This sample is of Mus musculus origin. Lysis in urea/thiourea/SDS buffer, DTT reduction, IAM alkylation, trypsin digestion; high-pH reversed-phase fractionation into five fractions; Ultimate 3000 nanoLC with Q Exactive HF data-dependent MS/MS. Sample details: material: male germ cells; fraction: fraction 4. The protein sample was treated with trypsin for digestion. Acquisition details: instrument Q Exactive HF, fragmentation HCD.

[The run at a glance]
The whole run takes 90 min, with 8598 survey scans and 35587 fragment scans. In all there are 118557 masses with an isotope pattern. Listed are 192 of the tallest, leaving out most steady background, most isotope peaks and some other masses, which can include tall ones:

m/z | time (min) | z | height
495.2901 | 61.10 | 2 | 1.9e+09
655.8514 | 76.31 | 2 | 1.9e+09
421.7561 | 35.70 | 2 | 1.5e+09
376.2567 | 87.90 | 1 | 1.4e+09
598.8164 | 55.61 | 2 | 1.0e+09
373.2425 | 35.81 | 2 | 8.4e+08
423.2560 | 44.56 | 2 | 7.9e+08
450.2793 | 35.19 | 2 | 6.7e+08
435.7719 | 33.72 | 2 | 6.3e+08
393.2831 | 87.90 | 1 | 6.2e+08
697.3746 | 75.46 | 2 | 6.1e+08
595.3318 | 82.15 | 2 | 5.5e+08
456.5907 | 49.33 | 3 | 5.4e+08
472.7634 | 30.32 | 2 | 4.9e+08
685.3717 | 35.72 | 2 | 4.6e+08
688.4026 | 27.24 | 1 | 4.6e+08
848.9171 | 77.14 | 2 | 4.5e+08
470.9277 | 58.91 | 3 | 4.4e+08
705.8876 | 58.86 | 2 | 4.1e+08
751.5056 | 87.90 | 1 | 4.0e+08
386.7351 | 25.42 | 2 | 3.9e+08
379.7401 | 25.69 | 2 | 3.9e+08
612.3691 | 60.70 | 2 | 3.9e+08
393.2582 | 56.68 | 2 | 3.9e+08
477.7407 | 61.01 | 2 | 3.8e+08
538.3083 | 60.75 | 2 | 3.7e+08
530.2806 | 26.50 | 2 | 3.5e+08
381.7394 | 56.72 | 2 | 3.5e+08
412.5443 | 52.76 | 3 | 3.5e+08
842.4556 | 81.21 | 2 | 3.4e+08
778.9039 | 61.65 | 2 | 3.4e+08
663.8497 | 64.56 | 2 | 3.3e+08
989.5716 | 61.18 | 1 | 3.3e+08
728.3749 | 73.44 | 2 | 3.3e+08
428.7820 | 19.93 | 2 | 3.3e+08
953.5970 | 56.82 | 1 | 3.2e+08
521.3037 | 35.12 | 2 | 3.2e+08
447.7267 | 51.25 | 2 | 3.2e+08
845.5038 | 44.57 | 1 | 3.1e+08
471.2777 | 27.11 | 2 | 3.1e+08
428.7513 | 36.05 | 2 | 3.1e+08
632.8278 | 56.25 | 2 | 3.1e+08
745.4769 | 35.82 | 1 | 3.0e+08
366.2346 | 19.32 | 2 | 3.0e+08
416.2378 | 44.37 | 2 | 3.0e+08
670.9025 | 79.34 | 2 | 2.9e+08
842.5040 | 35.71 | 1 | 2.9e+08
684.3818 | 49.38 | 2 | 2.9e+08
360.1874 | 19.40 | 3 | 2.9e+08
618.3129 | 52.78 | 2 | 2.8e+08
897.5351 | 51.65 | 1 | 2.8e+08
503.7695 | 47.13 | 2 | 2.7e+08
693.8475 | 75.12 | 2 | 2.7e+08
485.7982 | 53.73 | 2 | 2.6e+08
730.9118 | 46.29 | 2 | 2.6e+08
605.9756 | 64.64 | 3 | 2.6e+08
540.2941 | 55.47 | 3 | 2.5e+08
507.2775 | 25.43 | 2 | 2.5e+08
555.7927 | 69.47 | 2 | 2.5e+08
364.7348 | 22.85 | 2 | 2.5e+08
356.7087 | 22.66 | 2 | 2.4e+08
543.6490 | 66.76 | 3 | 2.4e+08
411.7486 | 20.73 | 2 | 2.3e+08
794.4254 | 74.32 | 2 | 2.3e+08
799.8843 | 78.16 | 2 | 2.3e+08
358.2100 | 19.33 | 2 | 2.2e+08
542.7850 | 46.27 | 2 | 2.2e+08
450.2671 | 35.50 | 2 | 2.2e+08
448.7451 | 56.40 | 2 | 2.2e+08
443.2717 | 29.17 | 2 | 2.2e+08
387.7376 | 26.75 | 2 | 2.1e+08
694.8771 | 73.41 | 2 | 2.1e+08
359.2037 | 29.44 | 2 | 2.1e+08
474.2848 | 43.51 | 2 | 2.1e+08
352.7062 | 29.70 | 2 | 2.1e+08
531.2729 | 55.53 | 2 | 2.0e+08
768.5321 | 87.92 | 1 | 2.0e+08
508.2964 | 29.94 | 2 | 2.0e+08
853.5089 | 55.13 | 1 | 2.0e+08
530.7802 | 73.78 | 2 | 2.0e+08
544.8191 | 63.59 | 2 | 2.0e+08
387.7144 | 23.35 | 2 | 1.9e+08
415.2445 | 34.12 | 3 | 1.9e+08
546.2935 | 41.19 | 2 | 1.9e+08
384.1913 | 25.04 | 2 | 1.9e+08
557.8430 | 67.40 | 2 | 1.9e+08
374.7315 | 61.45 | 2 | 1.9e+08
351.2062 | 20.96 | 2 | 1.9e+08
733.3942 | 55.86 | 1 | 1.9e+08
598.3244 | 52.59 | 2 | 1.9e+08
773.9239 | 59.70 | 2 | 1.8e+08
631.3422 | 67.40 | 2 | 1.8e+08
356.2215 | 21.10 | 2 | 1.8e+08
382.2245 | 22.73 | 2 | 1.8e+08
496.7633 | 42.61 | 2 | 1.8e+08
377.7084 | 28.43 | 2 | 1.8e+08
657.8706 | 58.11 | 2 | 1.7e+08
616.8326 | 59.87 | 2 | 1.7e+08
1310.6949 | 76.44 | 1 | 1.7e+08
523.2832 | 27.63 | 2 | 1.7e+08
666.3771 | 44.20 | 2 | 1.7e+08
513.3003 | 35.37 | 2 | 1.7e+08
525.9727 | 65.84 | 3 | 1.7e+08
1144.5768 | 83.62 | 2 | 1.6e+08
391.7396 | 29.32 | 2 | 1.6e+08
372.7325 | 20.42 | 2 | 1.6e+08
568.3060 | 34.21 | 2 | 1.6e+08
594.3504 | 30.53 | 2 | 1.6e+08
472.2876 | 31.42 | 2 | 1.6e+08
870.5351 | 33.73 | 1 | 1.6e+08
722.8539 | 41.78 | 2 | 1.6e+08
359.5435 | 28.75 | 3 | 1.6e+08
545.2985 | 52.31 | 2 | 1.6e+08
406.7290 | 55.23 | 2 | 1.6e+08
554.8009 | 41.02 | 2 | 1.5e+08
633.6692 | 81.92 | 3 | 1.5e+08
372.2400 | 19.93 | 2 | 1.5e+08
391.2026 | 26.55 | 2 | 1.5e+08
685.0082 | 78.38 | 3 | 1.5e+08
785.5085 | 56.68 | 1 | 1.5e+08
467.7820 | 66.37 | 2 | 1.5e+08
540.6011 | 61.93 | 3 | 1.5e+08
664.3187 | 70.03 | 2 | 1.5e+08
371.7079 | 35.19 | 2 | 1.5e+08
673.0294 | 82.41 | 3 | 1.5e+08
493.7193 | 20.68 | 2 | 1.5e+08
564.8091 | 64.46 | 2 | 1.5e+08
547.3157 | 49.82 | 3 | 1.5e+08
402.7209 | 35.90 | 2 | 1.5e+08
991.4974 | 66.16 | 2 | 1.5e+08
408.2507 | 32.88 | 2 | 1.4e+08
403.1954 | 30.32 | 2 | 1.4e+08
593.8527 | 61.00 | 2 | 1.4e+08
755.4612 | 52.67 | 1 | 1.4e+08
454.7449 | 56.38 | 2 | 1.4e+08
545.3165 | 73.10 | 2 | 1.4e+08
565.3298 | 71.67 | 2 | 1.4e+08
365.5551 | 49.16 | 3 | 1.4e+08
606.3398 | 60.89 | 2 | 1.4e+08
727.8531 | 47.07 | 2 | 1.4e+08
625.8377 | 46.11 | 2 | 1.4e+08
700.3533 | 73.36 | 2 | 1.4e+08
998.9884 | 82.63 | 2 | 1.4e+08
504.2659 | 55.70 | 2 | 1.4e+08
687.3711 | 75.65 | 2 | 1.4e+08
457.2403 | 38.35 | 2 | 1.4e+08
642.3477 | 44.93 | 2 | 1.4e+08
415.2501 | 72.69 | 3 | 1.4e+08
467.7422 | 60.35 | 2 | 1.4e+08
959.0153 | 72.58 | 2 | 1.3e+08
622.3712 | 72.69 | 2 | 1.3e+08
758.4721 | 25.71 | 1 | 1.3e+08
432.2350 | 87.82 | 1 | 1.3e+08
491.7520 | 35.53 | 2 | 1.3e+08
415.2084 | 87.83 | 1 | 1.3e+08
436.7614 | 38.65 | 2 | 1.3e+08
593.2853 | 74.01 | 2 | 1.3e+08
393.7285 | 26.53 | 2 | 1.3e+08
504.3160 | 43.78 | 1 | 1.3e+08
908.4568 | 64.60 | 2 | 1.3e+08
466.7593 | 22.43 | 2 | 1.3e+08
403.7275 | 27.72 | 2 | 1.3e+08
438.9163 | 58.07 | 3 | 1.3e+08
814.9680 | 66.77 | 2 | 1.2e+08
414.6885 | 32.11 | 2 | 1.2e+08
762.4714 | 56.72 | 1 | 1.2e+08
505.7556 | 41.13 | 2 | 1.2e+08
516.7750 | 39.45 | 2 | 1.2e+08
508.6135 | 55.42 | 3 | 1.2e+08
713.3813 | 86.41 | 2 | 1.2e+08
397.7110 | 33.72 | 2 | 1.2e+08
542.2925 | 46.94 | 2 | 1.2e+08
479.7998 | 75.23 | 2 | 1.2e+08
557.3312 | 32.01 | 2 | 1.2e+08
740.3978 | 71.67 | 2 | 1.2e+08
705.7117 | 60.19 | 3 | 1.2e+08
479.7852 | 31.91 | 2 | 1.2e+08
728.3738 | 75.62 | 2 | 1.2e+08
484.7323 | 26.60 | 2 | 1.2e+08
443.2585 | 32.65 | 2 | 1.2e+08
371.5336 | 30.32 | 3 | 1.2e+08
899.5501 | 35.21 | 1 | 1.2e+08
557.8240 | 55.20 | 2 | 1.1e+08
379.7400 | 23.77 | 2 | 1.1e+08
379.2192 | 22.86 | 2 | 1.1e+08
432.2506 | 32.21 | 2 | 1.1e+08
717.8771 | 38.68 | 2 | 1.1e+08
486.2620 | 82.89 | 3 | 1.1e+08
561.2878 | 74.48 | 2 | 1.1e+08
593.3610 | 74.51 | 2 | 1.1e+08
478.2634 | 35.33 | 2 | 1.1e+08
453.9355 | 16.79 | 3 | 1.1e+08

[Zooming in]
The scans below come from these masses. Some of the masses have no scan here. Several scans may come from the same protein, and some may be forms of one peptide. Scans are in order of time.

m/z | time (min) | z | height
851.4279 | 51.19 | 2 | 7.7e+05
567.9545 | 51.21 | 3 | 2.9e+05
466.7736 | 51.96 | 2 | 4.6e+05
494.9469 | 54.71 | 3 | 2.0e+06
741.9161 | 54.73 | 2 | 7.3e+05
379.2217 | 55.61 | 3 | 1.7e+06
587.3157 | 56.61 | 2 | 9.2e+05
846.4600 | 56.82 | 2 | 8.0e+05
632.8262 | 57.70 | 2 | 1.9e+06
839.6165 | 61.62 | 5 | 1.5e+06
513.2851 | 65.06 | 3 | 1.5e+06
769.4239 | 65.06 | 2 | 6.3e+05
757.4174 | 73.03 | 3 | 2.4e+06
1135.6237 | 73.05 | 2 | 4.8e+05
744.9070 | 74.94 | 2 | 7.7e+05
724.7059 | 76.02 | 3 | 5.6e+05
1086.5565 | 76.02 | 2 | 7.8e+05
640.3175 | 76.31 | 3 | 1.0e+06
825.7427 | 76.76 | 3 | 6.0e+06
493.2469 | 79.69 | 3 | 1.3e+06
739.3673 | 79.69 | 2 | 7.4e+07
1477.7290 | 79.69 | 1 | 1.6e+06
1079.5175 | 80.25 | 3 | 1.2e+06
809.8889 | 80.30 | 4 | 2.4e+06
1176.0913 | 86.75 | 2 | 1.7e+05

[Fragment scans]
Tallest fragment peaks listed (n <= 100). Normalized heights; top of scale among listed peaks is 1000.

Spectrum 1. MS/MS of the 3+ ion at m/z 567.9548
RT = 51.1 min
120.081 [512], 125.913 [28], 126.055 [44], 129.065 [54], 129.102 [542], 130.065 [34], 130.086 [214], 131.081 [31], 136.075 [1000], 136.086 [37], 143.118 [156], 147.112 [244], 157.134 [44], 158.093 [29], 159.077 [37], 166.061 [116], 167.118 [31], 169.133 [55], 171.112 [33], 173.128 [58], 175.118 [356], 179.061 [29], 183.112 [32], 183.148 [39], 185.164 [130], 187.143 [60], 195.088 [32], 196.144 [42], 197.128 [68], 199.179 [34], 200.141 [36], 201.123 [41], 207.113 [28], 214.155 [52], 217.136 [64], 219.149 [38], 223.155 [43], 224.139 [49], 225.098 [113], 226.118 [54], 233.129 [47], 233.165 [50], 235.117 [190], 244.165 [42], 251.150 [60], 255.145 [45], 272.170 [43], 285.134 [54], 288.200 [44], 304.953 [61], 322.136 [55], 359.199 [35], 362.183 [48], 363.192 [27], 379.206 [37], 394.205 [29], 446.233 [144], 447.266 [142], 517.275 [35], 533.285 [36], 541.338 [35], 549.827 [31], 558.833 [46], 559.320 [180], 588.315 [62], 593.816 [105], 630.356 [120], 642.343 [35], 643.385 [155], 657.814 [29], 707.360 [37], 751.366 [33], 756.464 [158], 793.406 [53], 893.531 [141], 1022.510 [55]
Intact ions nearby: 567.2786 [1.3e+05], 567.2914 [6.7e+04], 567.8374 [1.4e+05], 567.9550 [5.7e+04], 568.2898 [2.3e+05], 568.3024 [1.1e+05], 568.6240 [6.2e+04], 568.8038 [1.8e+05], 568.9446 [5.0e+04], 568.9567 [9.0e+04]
Possible peptides:
#1 SAYPPPPQAYALSSPR (0.99)
Protein: AT-rich interactive domain-containing protein 1A (Arid1a, A2BH40)
Fragment annotation: 175.118: y1; 272.170: y2; 359.199: y3; 446.233: y4; 559.320: y5; 630.356: y6; 793.406: y7; 593.816: y11^2; 642.343: y12^2; 159.077: b2; 322.136: b3; 158.093: y1-NH3; 255.145: y2-NH3; 131.081: a2; 394.205: int(PPQA); 517.275: int(PPPPQ); 588.315: int(PPPPQA); 136.075: imm. Y

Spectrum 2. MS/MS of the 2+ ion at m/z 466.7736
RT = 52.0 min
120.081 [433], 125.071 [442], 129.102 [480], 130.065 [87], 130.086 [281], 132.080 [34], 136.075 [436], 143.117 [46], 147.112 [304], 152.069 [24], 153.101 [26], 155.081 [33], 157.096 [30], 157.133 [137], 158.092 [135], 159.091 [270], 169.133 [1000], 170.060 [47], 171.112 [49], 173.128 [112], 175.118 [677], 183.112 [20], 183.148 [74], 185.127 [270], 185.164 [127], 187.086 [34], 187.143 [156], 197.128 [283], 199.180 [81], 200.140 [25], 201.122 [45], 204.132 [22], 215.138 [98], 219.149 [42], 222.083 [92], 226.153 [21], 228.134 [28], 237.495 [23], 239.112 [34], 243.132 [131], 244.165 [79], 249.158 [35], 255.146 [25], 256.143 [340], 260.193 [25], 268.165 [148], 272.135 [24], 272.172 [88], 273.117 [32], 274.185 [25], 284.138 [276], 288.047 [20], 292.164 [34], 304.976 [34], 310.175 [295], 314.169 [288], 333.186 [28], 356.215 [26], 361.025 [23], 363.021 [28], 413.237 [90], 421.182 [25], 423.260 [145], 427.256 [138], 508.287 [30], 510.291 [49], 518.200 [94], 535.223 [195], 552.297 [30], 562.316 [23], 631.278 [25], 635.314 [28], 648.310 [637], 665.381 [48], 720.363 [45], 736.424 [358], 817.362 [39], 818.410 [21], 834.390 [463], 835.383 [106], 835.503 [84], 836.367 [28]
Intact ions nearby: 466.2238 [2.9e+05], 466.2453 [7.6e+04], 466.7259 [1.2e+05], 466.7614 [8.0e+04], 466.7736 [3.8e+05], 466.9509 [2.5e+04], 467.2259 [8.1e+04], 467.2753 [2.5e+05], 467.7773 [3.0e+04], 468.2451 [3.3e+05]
Possible peptides:
#1 PVALELYK (0.99)
Protein: HBS1-like protein (Hbs1l, Q69ZS7)
Fragment annotation: 147.112: y1; 310.175: y2; 423.260: y3; 552.297: y4; 665.381: y5; 736.424: y6; 835.503: y7; 197.128: b2; 268.165: b3; 510.291: b5; 129.102: y1-H2O; 130.086: y1-NH3; 292.164: y2-H2O; 169.133: a2; 314.169: int(ALE); 356.215: int(LEL); 413.237: int(VALE); 427.256: int(ALEL); 136.075: imm. Y

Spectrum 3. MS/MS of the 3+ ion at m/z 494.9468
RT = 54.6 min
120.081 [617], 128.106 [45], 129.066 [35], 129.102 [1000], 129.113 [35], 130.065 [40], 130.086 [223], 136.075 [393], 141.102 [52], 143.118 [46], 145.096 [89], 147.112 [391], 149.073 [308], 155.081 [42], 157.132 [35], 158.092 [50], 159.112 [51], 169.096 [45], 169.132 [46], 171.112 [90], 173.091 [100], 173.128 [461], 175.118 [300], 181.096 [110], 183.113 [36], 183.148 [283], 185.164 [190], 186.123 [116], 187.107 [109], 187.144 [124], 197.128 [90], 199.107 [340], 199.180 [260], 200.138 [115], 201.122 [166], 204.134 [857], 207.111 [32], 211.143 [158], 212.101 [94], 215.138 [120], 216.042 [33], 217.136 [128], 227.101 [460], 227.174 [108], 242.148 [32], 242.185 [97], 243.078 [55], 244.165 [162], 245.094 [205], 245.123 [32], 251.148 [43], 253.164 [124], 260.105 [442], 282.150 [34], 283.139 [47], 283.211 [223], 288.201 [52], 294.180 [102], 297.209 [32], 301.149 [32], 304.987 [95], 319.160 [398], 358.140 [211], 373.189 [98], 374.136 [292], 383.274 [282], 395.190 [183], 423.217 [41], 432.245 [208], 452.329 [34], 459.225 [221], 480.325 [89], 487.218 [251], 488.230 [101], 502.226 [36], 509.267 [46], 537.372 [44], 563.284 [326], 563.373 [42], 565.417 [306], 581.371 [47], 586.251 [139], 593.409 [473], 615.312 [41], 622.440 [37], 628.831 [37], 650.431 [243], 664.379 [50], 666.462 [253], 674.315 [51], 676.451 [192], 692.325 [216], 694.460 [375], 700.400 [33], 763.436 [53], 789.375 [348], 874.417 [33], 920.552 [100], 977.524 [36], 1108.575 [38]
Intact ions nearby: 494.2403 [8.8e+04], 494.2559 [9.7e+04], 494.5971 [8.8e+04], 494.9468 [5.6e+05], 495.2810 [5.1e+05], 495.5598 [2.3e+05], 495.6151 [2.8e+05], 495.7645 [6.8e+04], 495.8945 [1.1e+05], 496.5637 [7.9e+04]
Possible peptides:
#1 ILRPLTPEMIDGK (0.99)
Protein: CDK5 regulatory subunit-associated protein 2 (Cdk5rap2, Q8K389)
Fragment annotation: 147.112: y1; 204.134: y2; 319.160: y3; 432.245: y4; 563.284: y5; 692.325: y6; 789.375: y7; 395.190: y7^2; 628.831: y11^2; 227.174: b2; 383.274: b3; 480.325: b4; 593.409: b5; 297.209: b5^2; 694.460: b6; 920.552: b8; 129.102: y1-H2O; 130.086: y1-NH3; 186.123: y2-H2O; 187.107: y2-NH3; 301.149: y3-H2O; 674.315: y6-H2O; 288.201: b5-H2O^2; 676.451: b6-H2O; 199.180: a2; 452.329: a4; 565.417: a5; 666.462: a6; 358.140: int(PEM); 586.251: int(PEMID); 129.113: imm. R

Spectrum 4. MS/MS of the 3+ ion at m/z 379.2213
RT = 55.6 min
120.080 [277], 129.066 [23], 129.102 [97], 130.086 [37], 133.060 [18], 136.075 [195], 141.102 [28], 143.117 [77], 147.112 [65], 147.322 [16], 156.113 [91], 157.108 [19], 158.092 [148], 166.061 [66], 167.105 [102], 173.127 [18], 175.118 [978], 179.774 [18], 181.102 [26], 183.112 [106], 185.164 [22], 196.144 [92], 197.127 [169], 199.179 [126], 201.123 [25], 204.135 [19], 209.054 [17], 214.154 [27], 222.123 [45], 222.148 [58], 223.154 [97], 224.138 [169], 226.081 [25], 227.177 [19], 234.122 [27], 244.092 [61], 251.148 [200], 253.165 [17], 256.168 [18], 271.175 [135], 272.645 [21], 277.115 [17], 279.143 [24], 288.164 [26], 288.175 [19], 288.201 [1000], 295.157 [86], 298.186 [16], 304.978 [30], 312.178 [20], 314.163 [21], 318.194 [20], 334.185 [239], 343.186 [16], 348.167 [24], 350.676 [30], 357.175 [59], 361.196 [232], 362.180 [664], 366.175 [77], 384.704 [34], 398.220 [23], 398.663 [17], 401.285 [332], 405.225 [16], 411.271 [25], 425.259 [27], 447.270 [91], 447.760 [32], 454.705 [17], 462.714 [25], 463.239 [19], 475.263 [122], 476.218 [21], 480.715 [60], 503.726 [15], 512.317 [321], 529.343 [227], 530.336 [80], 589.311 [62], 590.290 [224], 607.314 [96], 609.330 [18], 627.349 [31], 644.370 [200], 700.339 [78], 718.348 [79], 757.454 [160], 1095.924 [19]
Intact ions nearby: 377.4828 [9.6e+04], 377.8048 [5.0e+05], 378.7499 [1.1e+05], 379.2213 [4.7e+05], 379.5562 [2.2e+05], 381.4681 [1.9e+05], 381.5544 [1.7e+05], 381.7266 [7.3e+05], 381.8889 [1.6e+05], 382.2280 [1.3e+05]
Possible peptides:
#1 QLHLN[Deamidated]QLIR (0.99)
Protein: DNA replication licensing factor MCM2 (Mcm2, P97310)
Fragment annotation: 175.118: y1; 288.201: y2; 401.285: y3; 529.343: y4; 644.370: y5; 757.454: y6; 447.760: y7^2; 607.314: b5; 157.108: y1-H2O; 158.092: y1-NH3; 271.175: y2-NH3; 512.317: y4-NH3; 627.349: y5-NH3; 224.138: b2-H2O; 361.196: b3-H2O; 362.180: b3-NH3; 181.102: b3-H2O^2; 475.263: b4-NH3; 589.311: b5-H2O; 590.290: b5-NH3; 295.157: b5-H2O^2; 718.348: b6-NH3; 214.154: a2; 223.154: int(LH-CO); 244.092: int(N[Deamidated]Q); 251.148: int(LH); 357.175: int(LN[Deamidated]Q); 366.175: int(HLN[Deamidated])

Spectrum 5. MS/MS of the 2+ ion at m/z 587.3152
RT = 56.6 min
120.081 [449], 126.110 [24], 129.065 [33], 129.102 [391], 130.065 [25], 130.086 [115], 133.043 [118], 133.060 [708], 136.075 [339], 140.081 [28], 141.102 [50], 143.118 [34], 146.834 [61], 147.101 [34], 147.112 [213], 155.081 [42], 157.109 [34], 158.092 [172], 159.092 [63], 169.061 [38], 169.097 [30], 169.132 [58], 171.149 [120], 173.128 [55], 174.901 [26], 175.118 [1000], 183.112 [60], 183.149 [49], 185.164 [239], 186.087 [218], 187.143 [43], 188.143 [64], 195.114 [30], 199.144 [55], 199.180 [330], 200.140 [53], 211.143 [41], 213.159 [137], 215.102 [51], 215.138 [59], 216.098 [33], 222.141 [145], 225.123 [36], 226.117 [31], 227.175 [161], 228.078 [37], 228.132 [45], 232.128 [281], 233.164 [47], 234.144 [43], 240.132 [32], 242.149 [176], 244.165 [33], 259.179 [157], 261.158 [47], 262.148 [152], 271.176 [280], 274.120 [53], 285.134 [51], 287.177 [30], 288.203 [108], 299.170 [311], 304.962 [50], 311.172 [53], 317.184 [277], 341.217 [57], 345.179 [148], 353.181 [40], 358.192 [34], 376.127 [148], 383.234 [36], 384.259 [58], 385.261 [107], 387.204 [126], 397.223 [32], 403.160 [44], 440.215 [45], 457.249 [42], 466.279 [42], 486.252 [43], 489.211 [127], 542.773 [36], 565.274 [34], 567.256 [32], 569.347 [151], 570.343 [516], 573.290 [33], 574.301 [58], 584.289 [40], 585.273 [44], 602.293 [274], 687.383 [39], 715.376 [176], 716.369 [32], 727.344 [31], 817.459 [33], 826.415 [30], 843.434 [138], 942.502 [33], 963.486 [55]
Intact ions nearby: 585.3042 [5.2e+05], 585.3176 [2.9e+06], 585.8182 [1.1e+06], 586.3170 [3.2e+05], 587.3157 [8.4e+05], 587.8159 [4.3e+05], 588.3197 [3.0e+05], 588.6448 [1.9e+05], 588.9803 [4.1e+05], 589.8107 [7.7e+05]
Possible peptides:
#1 LLC[Carbamidomethyl]SQLQVVN (0.99)
Protein: Outer kinetochore KNL1 complex subunit ZWINT (Zwint, Q9CQU5)
Fragment annotation: 133.060: y1; 232.128: y2; 227.175: b2; 387.204: b3; 602.293: b5; 715.376: b6; 843.434: b7; 942.502: b8; 215.102: y2-NH3; 584.289: b5-H2O; 585.273: b5-NH3; 826.415: b7-NH3; 199.180: a2; 574.301: a5; 687.383: a6; 341.217: int(LQV); 376.127: int(C[Carbamidomethyl]SQ); 489.211: int(LC[Carbamidomethyl]SQ); 133.043: imm. C(cam)

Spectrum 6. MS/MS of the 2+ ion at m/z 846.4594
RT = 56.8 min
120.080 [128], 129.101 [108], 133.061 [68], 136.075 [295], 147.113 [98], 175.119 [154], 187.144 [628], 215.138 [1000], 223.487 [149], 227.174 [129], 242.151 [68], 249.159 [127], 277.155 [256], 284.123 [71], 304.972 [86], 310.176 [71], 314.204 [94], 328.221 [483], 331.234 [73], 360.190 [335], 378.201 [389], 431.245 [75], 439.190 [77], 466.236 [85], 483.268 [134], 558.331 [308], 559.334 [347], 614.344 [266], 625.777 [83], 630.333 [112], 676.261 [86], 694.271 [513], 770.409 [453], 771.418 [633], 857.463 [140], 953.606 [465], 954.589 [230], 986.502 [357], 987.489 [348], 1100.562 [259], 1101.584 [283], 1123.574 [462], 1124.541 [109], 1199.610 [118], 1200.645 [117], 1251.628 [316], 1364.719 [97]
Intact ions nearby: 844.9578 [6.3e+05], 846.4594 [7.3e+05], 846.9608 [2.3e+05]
Possible peptides:
#1 TIIIQHENIFPNPR (0.99)
Protein: SLIT-ROBO Rho GTPase-activating protein 2 (Srgap2, Q91Z67)
Fragment annotation: 175.119: y1; 483.268: y4; 630.333: y5; 857.463: y7; 986.502: y8; 1123.574: y9; 1251.628: y10; 1364.719: y11; 215.138: b2; 328.221: b3; 466.236: y4-NH3; 187.144: a2; 120.080: imm. F

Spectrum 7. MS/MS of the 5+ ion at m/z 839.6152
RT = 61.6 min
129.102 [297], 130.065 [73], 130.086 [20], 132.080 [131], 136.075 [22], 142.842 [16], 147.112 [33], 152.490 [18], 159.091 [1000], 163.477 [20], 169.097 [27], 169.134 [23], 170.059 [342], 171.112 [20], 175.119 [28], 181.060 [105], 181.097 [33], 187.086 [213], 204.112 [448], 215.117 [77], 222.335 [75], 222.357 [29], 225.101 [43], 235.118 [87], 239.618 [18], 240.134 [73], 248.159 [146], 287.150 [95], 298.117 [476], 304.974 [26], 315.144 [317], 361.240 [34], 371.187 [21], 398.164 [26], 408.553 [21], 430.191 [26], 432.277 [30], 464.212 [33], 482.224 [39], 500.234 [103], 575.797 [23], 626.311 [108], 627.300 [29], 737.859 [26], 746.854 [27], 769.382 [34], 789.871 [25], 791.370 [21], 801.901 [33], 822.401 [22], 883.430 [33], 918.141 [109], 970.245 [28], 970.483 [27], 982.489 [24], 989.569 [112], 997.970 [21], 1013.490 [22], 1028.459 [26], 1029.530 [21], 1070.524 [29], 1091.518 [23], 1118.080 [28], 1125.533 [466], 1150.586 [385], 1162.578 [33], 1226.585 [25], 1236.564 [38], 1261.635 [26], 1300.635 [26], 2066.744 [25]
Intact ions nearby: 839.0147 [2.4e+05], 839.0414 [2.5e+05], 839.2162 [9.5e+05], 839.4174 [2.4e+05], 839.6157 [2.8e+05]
Possible peptides:
#1 WQPTATEPVKDADPHFHHFLLSQ[Deamidated]TEKPAVC[Carbamidomethyl]YQAITK selected as M+2 (0.55)
#2 WQPTATEPVKDADPHFHHFLLSQTEKPAVC[Carbamidomethyl]YQAITK selected as M+3 (0.35)
The extra dalton could be deamidation or an isotope peak.
Protein: Cytokine-like nuclear factor N-PAC (Glyr1, Q922P9)
Fragment annotation (top candidate): 147.112: y1; 248.159: y2; 361.240: y3; 432.277: y4; 883.430: y7; 982.489: y8; 1150.586: y10; 575.797: y10^2; 1118.080: y19^2; 315.144: b2; 627.300: b11^2; 129.102: y1-H2O; 130.086: y1-NH3; 298.117: b2-NH3; 287.150: a2; 169.097: int(PA); 171.112: int(AV); 235.118: int(PH); 430.191: int(KDAD); 500.234: int(PTATE); 626.311: int(PVKDAD); 136.075: imm. Y; 159.091: imm. W

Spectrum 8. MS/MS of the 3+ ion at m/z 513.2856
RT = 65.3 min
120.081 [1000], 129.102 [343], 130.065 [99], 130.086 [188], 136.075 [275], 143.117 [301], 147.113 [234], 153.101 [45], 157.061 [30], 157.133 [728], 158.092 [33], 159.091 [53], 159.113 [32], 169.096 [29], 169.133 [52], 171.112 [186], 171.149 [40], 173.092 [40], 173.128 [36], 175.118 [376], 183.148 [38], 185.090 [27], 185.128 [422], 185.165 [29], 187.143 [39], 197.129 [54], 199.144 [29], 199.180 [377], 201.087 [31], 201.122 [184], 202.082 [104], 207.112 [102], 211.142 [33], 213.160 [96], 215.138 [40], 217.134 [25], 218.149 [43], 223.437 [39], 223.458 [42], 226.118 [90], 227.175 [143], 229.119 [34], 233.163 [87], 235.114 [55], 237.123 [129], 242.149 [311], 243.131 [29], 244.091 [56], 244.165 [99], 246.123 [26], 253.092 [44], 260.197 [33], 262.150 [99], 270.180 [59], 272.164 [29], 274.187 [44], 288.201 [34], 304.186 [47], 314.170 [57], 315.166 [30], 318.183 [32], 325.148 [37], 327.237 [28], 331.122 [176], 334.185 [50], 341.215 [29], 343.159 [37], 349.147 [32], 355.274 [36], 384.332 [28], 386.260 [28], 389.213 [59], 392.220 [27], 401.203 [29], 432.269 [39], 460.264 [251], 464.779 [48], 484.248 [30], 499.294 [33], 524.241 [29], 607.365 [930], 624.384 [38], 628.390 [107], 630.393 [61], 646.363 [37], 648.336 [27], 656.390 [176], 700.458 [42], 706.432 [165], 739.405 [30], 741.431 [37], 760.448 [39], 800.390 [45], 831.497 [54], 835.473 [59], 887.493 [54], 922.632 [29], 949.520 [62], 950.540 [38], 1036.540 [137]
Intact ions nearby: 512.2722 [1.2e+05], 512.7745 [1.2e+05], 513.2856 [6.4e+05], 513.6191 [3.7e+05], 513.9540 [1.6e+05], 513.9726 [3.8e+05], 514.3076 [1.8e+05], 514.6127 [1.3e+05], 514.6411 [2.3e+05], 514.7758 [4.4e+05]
Possible peptides:
#1 ALGLFSNEVPHVVR (0.99)
Protein: WD repeat domain 36 (Wdr36, Q3TAQ9)
Fragment annotation: 175.118: y1; 274.187: y2; 607.365: y5; 304.186: y5^2; 706.432: y6; 835.473: y7; 949.520: y8; 1036.540: y9; 185.128: b2; 242.149: b3; 158.092: y1-NH3; 157.133: a2; 143.117: int(LG-CO); 169.133: int(VP-CO); 171.112: int(LG); 171.149: int(VV-CO); 197.129: int(VP); 199.144: int(VV); 201.122: int(EV-CO); 202.082: int(SN); 229.119: int(EV); 244.091: int(NE); 325.148: int(NEV-H2O); 331.122: int(SNE); 334.185: int(VPH); 343.159: int(NEV); 349.147: int(FSN); 120.081: imm. F

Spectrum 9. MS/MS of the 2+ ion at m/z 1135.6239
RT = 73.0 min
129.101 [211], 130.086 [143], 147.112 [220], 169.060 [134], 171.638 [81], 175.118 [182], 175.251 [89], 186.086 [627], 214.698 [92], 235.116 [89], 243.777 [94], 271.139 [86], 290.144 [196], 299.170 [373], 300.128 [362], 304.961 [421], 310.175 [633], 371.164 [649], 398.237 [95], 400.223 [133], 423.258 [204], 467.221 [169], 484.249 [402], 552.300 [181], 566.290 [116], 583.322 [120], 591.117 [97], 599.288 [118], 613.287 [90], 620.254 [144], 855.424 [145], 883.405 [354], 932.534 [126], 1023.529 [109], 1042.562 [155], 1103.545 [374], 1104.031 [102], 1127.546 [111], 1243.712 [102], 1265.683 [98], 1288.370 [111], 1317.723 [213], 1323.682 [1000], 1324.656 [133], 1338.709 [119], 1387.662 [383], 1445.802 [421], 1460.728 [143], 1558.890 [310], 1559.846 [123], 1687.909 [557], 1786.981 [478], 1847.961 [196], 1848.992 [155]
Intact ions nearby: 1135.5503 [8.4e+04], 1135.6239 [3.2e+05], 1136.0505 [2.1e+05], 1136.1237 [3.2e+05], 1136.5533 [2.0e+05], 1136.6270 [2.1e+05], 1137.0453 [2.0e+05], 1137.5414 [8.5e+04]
Compared with scan 2, the neutral mass is about 1337.70 Da heavier. Shared peaks include scan 2's y1, y2, y3 and y4. Shifted by that mass: scan 2's b5 to 1847.961 (b17 here).
Possible peptides:
#1 GQNALVELQTQRPVALELYK (0.99)
Protein: HBS1-like protein (Hbs1l, Q69ZS7)
Fragment annotation: 147.112: y1; 310.175: y2; 423.258: y3; 552.300: y4; 932.534: y8; 1317.723: y11; 1445.802: y12; 1558.890: y13; 1687.909: y14; 1786.981: y15; 186.086: b2; 300.128: b3; 371.164: b4; 484.249: b5; 583.322: b6; 1338.709: b12; 1847.961: b17; 129.101: y1-H2O; 130.086: y1-NH3; 169.060: b2-NH3; 467.221: b5-NH3; 566.290: b6-NH3; 299.170: int(NAL); 398.237: int(NALV)

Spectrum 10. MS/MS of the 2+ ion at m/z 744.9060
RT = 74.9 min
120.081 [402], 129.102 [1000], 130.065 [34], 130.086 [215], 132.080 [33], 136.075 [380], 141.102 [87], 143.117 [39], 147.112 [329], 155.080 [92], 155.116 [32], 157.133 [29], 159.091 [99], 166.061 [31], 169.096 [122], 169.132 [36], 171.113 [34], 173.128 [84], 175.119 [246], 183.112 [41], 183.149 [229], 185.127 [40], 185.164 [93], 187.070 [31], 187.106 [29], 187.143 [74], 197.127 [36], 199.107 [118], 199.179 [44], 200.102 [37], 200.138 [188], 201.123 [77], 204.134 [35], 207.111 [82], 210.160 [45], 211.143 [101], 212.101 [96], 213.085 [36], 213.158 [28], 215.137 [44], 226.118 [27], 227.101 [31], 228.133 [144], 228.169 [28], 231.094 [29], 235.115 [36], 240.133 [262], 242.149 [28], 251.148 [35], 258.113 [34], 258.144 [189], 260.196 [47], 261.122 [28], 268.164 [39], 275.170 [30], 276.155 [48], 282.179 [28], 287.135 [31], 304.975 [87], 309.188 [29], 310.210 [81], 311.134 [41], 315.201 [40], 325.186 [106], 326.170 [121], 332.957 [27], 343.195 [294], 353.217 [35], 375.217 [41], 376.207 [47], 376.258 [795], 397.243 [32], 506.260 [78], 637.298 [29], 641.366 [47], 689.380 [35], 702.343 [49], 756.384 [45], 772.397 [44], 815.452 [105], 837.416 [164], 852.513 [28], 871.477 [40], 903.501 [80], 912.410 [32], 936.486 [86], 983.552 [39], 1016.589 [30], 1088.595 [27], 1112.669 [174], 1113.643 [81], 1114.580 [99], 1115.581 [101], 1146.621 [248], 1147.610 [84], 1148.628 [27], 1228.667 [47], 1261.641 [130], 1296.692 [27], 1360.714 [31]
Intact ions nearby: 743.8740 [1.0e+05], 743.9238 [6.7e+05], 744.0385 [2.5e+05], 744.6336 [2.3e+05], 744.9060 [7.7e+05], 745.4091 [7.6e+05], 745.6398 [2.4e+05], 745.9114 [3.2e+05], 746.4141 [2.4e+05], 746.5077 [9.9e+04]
Possible peptides:
#1 KVDPLVSLMMVEK (0.99)
Protein: 26S proteasome regulatory subunit 8 (Psmc5, P62196)
Fragment annotation: 147.112: y1; 276.155: y2; 375.217: y3; 506.260: y4; 637.298: y5; 837.416: y7; 936.486: y8; 1146.621: y10; 1261.641: y11; 1360.714: y12; 228.169: b2; 343.195: b3; 852.513: b8; 983.552: b9; 1114.580: b10; 129.102: y1-H2O; 130.086: y1-NH3; 258.144: y2-H2O; 210.160: b2-H2O; 211.143: b2-NH3; 325.186: b3-H2O; 326.170: b3-NH3; 315.201: a3; 310.210: int(PLV); 397.243: int(PLVS); 641.366: int(PLVSLM); 1115.581: b10 isotope

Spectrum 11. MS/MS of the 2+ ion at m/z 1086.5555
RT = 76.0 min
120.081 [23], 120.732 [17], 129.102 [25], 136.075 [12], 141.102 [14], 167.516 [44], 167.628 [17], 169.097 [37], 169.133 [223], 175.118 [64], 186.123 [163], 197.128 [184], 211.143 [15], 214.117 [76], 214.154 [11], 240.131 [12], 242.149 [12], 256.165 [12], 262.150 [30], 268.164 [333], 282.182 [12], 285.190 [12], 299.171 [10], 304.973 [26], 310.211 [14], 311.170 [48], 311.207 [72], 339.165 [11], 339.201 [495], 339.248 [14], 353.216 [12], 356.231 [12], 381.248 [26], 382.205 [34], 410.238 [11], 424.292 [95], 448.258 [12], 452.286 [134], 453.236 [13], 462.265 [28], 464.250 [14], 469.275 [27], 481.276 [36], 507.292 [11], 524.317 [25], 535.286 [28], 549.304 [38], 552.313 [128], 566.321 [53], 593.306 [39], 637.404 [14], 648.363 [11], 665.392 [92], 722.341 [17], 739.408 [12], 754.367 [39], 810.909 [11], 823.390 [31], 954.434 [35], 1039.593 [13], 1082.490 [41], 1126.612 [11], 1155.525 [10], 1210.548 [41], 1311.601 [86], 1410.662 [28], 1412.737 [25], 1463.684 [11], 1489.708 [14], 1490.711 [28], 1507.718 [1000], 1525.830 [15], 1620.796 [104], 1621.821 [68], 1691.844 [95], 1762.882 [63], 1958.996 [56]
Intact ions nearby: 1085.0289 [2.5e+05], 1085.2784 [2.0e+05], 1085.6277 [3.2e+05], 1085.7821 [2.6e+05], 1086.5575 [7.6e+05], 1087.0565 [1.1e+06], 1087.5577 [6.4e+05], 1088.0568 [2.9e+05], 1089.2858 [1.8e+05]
Possible peptides:
#1 NVPVAALPVTQQMTEMSISR (0.99)
Protein: AN1-type zinc finger protein 5 (Zfand5, O88878)
Fragment annotation: 175.118: y1; 262.150: y2; 462.265: y4; 593.306: y5; 722.341: y6; 823.390: y7; 954.434: y8; 1082.490: y9; 1210.548: y10; 1311.601: y11; 1410.662: y12; 1507.718: y13; 754.367: y13^2; 1620.796: y14; 810.909: y14^2; 1691.844: y15; 1762.882: y16; 1958.996: y18; 214.117: b2; 311.170: b3; 410.238: b4; 481.276: b5; 552.313: b6; 665.392: b7; 1489.708: y13-H2O; 1490.711: y13-NH3; 464.250: b5-NH3; 535.286: b6-NH3; 648.363: b7-NH3; 186.123: a2; 524.317: a6; 637.404: a7; 169.133: int(VP-CO); 197.128: int(VP); 211.143: int(LP); 242.149: int(VAA); 256.165: int(AAL); 268.164: int(PVA); 282.182: int(ALP); 310.211: int(LPV); 339.201: int(PVAA); 353.216: int(AALP); 381.248: int(ALPV); 452.286: int(PVAAL)

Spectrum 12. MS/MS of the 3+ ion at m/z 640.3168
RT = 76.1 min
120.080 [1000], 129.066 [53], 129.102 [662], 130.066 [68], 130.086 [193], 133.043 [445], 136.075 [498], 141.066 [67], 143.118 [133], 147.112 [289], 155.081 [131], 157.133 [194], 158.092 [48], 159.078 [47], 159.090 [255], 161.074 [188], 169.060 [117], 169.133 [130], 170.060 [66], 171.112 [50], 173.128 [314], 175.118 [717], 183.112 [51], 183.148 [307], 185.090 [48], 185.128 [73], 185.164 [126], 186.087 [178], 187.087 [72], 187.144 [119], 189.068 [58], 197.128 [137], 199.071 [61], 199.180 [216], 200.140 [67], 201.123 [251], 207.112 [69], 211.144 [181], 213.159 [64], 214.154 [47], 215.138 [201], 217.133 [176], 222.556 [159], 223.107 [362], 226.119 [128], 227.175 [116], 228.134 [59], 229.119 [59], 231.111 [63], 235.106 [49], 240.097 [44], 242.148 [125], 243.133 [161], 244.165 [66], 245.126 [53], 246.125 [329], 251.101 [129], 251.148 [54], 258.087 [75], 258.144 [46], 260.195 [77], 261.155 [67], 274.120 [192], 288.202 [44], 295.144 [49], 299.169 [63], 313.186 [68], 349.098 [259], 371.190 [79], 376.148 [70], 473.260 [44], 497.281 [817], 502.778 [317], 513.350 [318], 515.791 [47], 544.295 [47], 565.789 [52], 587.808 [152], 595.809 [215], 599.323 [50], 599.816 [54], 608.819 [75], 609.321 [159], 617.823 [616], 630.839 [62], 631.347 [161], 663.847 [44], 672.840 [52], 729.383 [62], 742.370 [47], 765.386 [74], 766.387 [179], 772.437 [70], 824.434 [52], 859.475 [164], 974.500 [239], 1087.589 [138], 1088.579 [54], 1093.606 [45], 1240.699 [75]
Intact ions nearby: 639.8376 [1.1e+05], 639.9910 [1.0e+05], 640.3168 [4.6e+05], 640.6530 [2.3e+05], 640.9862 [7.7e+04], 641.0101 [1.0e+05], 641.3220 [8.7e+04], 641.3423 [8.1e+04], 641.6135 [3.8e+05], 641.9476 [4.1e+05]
Possible peptides:
#1 GMC[Carbamidomethyl]LLEQIDSFKPPQR (0.99)
Protein: HBS1-like protein (Hbs1l, Q69ZS7)
Fragment annotation: 175.118: y1; 497.281: y4; 313.186: y5^2; 772.437: y6; 859.475: y7; 974.500: y8; 1087.589: y9; 544.295: y9^2; 672.840: y11^2; 729.383: y12^2; 189.068: b2; 349.098: b3; 158.092: y1-NH3; 599.323: y10-H2O^2; 599.816: y10-NH3^2; 663.847: y11-H2O^2; 161.074: a2; 371.190: int(LEQ); 120.080: imm. F; 133.043: imm. C(cam)

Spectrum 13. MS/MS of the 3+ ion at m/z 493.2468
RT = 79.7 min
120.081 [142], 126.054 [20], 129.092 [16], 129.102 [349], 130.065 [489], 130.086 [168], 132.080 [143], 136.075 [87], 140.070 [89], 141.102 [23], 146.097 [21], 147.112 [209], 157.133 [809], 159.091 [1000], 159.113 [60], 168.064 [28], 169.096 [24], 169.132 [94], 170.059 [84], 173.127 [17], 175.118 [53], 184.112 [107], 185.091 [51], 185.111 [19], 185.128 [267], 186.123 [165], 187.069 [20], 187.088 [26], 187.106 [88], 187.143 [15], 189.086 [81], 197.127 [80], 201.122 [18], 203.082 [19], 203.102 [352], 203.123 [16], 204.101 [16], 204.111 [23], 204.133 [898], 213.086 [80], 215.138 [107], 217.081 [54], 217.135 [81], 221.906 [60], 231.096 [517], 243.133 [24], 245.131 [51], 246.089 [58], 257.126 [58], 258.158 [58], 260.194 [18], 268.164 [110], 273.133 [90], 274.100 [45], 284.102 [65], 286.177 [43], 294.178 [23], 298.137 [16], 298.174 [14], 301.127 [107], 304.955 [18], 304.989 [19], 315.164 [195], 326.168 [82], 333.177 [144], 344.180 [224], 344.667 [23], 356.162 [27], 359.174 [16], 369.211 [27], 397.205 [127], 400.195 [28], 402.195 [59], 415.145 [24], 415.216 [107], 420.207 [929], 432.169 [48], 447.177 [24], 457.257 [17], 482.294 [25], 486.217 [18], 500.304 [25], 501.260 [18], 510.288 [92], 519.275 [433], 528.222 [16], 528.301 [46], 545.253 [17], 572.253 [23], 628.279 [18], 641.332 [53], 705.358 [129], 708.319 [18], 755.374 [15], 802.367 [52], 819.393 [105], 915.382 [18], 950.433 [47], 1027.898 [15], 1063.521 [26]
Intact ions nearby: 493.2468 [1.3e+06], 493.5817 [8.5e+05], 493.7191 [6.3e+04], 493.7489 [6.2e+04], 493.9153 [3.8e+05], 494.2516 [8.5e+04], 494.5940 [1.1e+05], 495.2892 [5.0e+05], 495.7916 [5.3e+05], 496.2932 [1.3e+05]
Possible peptides:
#1 ALTELMNWVSEGK (0.99)
Protein: Prostaglandin reductase 1 (Ptgr1, Q91YR9)
Fragment annotation: 147.112: y1; 204.133: y2; 333.177: y3; 420.207: y4; 519.275: y5; 705.358: y6; 819.393: y7; 950.433: y8; 1063.521: y9; 185.128: b2; 286.177: b3; 415.216: b4; 528.301: b5; 129.102: y1-H2O; 130.086: y1-NH3; 186.123: y2-H2O; 187.106: y2-NH3; 315.164: y3-H2O; 402.195: y4-H2O; 501.260: y5-H2O; 344.180: y6-H2O^2; 344.667: y6-NH3^2; 802.367: y7-NH3; 268.164: b3-H2O; 397.205: b4-H2O; 510.288: b5-H2O; 641.332: b6-H2O; 755.374: b7-H2O; 157.133: a2; 500.304: a5; 187.069: int(EG); 187.143: int(LT-CO); 189.086: int(SE-CO); 197.127: int(LT-H2O); 203.102: int(TE-CO); 213.086: int(TE-H2O); 215.138: int(LT); 217.081: int(SE); 217.135: int(LM-CO); 231.096: int(TE); 243.133: int(EL); 245.131: int(LM); 246.089: int(MN); 273.133: int(NW-CO); 274.100: int(SEG); 301.127: int(NW); 359.174: int(LMN); 400.195: int(NWV); 432.169: int(MNW); 545.253: int(LMNW); 159.091: imm. W

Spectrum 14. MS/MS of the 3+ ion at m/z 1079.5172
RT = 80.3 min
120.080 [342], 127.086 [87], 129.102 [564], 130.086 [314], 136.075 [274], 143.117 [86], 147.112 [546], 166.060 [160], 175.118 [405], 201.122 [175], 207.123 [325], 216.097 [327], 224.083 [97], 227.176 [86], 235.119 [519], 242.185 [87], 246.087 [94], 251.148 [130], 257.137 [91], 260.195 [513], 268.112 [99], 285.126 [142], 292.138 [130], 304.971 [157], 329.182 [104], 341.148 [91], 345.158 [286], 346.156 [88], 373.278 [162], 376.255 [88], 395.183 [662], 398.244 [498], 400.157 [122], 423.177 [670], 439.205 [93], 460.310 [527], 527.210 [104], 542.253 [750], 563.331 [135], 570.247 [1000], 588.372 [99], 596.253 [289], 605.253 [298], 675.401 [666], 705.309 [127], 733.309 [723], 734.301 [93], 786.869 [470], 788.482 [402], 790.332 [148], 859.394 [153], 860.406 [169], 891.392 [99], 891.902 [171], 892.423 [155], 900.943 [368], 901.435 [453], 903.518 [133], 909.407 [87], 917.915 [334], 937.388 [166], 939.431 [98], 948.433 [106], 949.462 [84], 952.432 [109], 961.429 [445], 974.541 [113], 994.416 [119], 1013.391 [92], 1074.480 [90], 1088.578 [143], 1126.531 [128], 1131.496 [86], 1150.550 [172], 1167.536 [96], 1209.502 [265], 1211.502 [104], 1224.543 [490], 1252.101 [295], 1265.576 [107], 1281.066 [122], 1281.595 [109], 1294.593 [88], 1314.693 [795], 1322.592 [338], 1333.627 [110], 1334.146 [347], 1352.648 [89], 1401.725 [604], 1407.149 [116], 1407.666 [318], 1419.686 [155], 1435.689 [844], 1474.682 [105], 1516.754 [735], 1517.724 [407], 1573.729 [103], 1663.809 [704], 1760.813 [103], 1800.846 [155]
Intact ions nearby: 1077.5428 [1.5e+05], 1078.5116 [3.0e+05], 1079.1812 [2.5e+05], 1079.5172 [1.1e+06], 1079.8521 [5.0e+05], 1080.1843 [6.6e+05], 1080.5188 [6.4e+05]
Possible peptides:
#1 MGPHFYGFGSQLLHFDSPENADISQSLLK selected as M+1 (0.99)
Protein: DNA replication complex GINS protein PSF3 (Gins3, Q9CY94)
Fragment annotation: 147.112: y1; 260.195: y2; 373.278: y3; 460.310: y4; 588.372: y5; 675.401: y6; 788.482: y7; 903.518: y8; 974.541: y9; 1088.578: y10; 1314.693: y12; 1401.725: y13; 1516.754: y14; 1663.809: y15; 1800.846: y16; 900.943: y16^2; 1252.101: y23^2; 1333.627: y24^2; 423.177: b4; 570.247: b5; 733.309: b6; 790.332: b7; 937.388: b8; 994.416: b9; 1209.502: b11; 605.253: b11^2; 1322.592: b12; 1435.689: b13; 786.869: b14^2; 860.406: b15^2; 917.915: b16^2; 961.429: b17^2; 1074.480: b19^2; 1131.496: b20^2; 1224.543: b22^2; 1281.066: b23^2; 129.102: y1-H2O; 130.086: y1-NH3; 242.185: y2-H2O; 892.423: y16-NH3^2; 268.112: b3-H2O; 596.253: b11-H2O^2; 909.407: b16-NH3^2; 952.432: b17-H2O^2; 395.183: a4; 542.253: a5; 705.309: a6; 1294.593: a12; 201.122: int(IS); 207.123: int(PH-CO); 216.097: int(SQ); 227.176: int(LL); 235.119: int(PH); 251.148: int(LH); 292.138: int(GPH); 329.182: int(SQL); 400.157: int(HFD); 439.205: int(GPHF); 527.210: int(PENAD); 120.080: imm. F; 136.075: imm. Y

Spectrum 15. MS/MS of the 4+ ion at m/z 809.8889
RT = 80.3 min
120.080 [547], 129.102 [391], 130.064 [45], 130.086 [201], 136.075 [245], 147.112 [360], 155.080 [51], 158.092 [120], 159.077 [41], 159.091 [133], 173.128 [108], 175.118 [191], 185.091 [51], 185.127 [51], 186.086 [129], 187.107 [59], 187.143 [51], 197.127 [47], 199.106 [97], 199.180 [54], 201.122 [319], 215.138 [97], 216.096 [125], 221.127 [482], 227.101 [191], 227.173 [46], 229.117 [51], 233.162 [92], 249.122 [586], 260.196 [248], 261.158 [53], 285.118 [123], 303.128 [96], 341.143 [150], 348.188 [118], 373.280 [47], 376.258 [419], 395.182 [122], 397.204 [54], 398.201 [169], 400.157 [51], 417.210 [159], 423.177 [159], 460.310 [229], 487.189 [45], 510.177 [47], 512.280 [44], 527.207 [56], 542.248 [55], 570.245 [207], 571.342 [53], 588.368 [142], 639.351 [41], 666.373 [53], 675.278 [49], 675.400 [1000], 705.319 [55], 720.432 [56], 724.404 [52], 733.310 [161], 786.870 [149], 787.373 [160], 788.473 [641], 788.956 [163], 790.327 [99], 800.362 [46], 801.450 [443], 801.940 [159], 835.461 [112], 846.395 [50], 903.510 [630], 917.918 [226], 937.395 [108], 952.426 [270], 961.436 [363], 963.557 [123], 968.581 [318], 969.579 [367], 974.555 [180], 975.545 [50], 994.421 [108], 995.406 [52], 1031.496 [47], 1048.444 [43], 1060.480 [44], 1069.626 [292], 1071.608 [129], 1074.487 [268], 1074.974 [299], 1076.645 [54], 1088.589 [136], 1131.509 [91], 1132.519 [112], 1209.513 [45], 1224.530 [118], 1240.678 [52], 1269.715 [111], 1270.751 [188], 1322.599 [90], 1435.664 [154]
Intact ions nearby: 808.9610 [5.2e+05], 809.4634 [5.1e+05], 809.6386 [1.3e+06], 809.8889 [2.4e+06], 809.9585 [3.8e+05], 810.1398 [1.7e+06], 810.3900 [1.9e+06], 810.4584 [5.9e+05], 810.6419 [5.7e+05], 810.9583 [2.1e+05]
Possible peptides:
#1 MGPHFYGFGSQLLHFDSPENADISQSLLK selected as M+1 (0.99)
Protein: DNA replication complex GINS protein PSF3 (Gins3, Q9CY94)
Fragment annotation: 147.112: y1; 260.196: y2; 373.280: y3; 187.143: y3^2; 460.310: y4; 588.368: y5; 675.400: y6; 788.473: y7; 903.510: y8; 974.555: y9; 1088.589: y10; 423.177: b4; 570.245: b5; 733.310: b6; 790.327: b7; 937.395: b8; 994.421: b9; 1209.513: b11; 1322.599: b12; 1435.664: b13; 786.870: b14^2; 917.918: b16^2; 961.436: b17^2; 1074.487: b19^2; 1131.509: b20^2; 1224.530: b22^2; 129.102: y1-H2O; 130.086: y1-NH3; 571.342: y5-NH3; 952.426: b17-H2O^2; 395.182: a4; 542.248: a5; 705.319: a6; 155.080: int(GP); 158.092: int(NA-CO); 173.128: int(IS-CO); 185.091: int(SP); 186.086: int(NA); 199.106: int(PE-CO); 199.180: int(LL-CO); 201.122: int(IS); 216.096: int(SQ); 227.101: int(PE); 227.173: int(LL); 229.117: int(DI); 285.118: int(SQS-H2O); 303.128: int(SQS); 341.143: int(PEN); 400.157: int(HFD); 487.189: int(HFDS); 527.207: int(PENAD); 120.080: imm. F; 136.075: imm. Y; 787.373: b14^2 isotope

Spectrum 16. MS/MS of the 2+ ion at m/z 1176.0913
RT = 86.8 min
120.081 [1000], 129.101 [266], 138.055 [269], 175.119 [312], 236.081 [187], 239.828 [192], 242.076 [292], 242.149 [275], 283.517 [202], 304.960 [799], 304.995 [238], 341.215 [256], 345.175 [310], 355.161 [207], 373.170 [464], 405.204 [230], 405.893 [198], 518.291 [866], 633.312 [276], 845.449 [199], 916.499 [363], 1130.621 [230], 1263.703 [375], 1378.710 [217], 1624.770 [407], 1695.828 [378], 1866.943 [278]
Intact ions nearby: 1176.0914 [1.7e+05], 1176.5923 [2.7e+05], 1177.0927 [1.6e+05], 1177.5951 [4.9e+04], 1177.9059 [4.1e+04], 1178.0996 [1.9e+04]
Possible peptides:
#1 DSGILGLAMDDFSIAVLDIETR (0.90)
Protein: WD repeat domain 36 (Wdr36, Q3TAQ9)
Fragment annotation: 175.119: y1; 405.204: y3; 518.291: y4; 633.312: y5; 916.499: y8; 1263.703: y11; 1378.710: y12; 1624.770: y14; 1695.828: y15; 373.170: b4; 242.076: b3-H2O; 355.161: b4-H2O; 345.175: a4; 242.149: int(GLA); 341.215: int(GILG); 120.081: imm. F

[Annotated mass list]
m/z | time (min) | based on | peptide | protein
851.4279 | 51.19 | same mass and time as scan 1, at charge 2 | SAYPPPPQAYALSSPR | Arid1a
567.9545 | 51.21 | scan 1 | SAYPPPPQAYALSSPR | Arid1a
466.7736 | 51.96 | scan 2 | PVALELYK | Hbs1l
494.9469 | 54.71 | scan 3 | ILRPLTPEMIDGK | Cdk5rap2
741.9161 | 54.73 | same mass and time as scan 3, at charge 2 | ILRPLTPEMIDGK | Cdk5rap2
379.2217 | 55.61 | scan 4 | QLHLN[Deamidated]QLIR | Mcm2
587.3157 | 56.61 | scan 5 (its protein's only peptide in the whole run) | LLC[Carbamidomethyl]SQLQVVN | Zwint (rests on one peptide)
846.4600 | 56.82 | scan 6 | TIIIQHENIFPNPR | Srgap2
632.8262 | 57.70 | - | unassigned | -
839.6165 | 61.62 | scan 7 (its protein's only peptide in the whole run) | WQPTATEPVKDADPHFHHFLLSQ[Deamidated]TEKPAVC[Carbamidomethyl]YQAITK selected as M+2 (uncertain) | Glyr1 (rests on one peptide)
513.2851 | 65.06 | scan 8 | ALGLFSNEVPHVVR | Wdr36
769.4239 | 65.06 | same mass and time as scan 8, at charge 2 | ALGLFSNEVPHVVR | Wdr36
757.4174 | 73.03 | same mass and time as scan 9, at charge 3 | GQNALVELQTQRPVALELYK | Hbs1l
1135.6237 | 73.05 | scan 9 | GQNALVELQTQRPVALELYK | Hbs1l
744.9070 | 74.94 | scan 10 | KVDPLVSLMMVEK | Psmc5
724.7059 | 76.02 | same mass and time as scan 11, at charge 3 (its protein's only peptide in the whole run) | NVPVAALPVTQQMTEMSISR | Zfand5 (rests on one peptide)
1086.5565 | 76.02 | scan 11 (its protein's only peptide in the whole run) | NVPVAALPVTQQMTEMSISR | Zfand5 (rests on one peptide)
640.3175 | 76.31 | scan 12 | GMC[Carbamidomethyl]LLEQIDSFKPPQR | Hbs1l
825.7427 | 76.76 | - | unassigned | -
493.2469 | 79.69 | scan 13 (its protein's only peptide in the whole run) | ALTELMNWVSEGK | Ptgr1 (rests on one peptide)
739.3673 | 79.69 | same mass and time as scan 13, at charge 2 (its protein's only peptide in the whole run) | ALTELMNWVSEGK | Ptgr1 (rests on one peptide)
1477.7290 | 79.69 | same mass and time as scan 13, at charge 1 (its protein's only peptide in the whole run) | ALTELMNWVSEGK | Ptgr1 (rests on one peptide)
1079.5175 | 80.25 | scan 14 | MGPHFYGFGSQLLHFDSPENADISQSLLK selected as M+1 | Gins3
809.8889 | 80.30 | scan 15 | MGPHFYGFGSQLLHFDSPENADISQSLLK selected as M+1 | Gins3
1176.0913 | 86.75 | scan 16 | DSGILGLAMDDFSIAVLDIETR | Wdr36

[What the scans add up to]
- Scans 2, 9 and 12: 3 peptides of HBS1-like protein (Hbs1l, Q69ZS7). These scans cover residues 465-480 and 636-655 of its 682 residues.
- Scans 8 and 16: 2 peptides of WD repeat domain 36 (Wdr36, Q3TAQ9). These scans cover residues 22-35 and 539-560 of its 899 residues.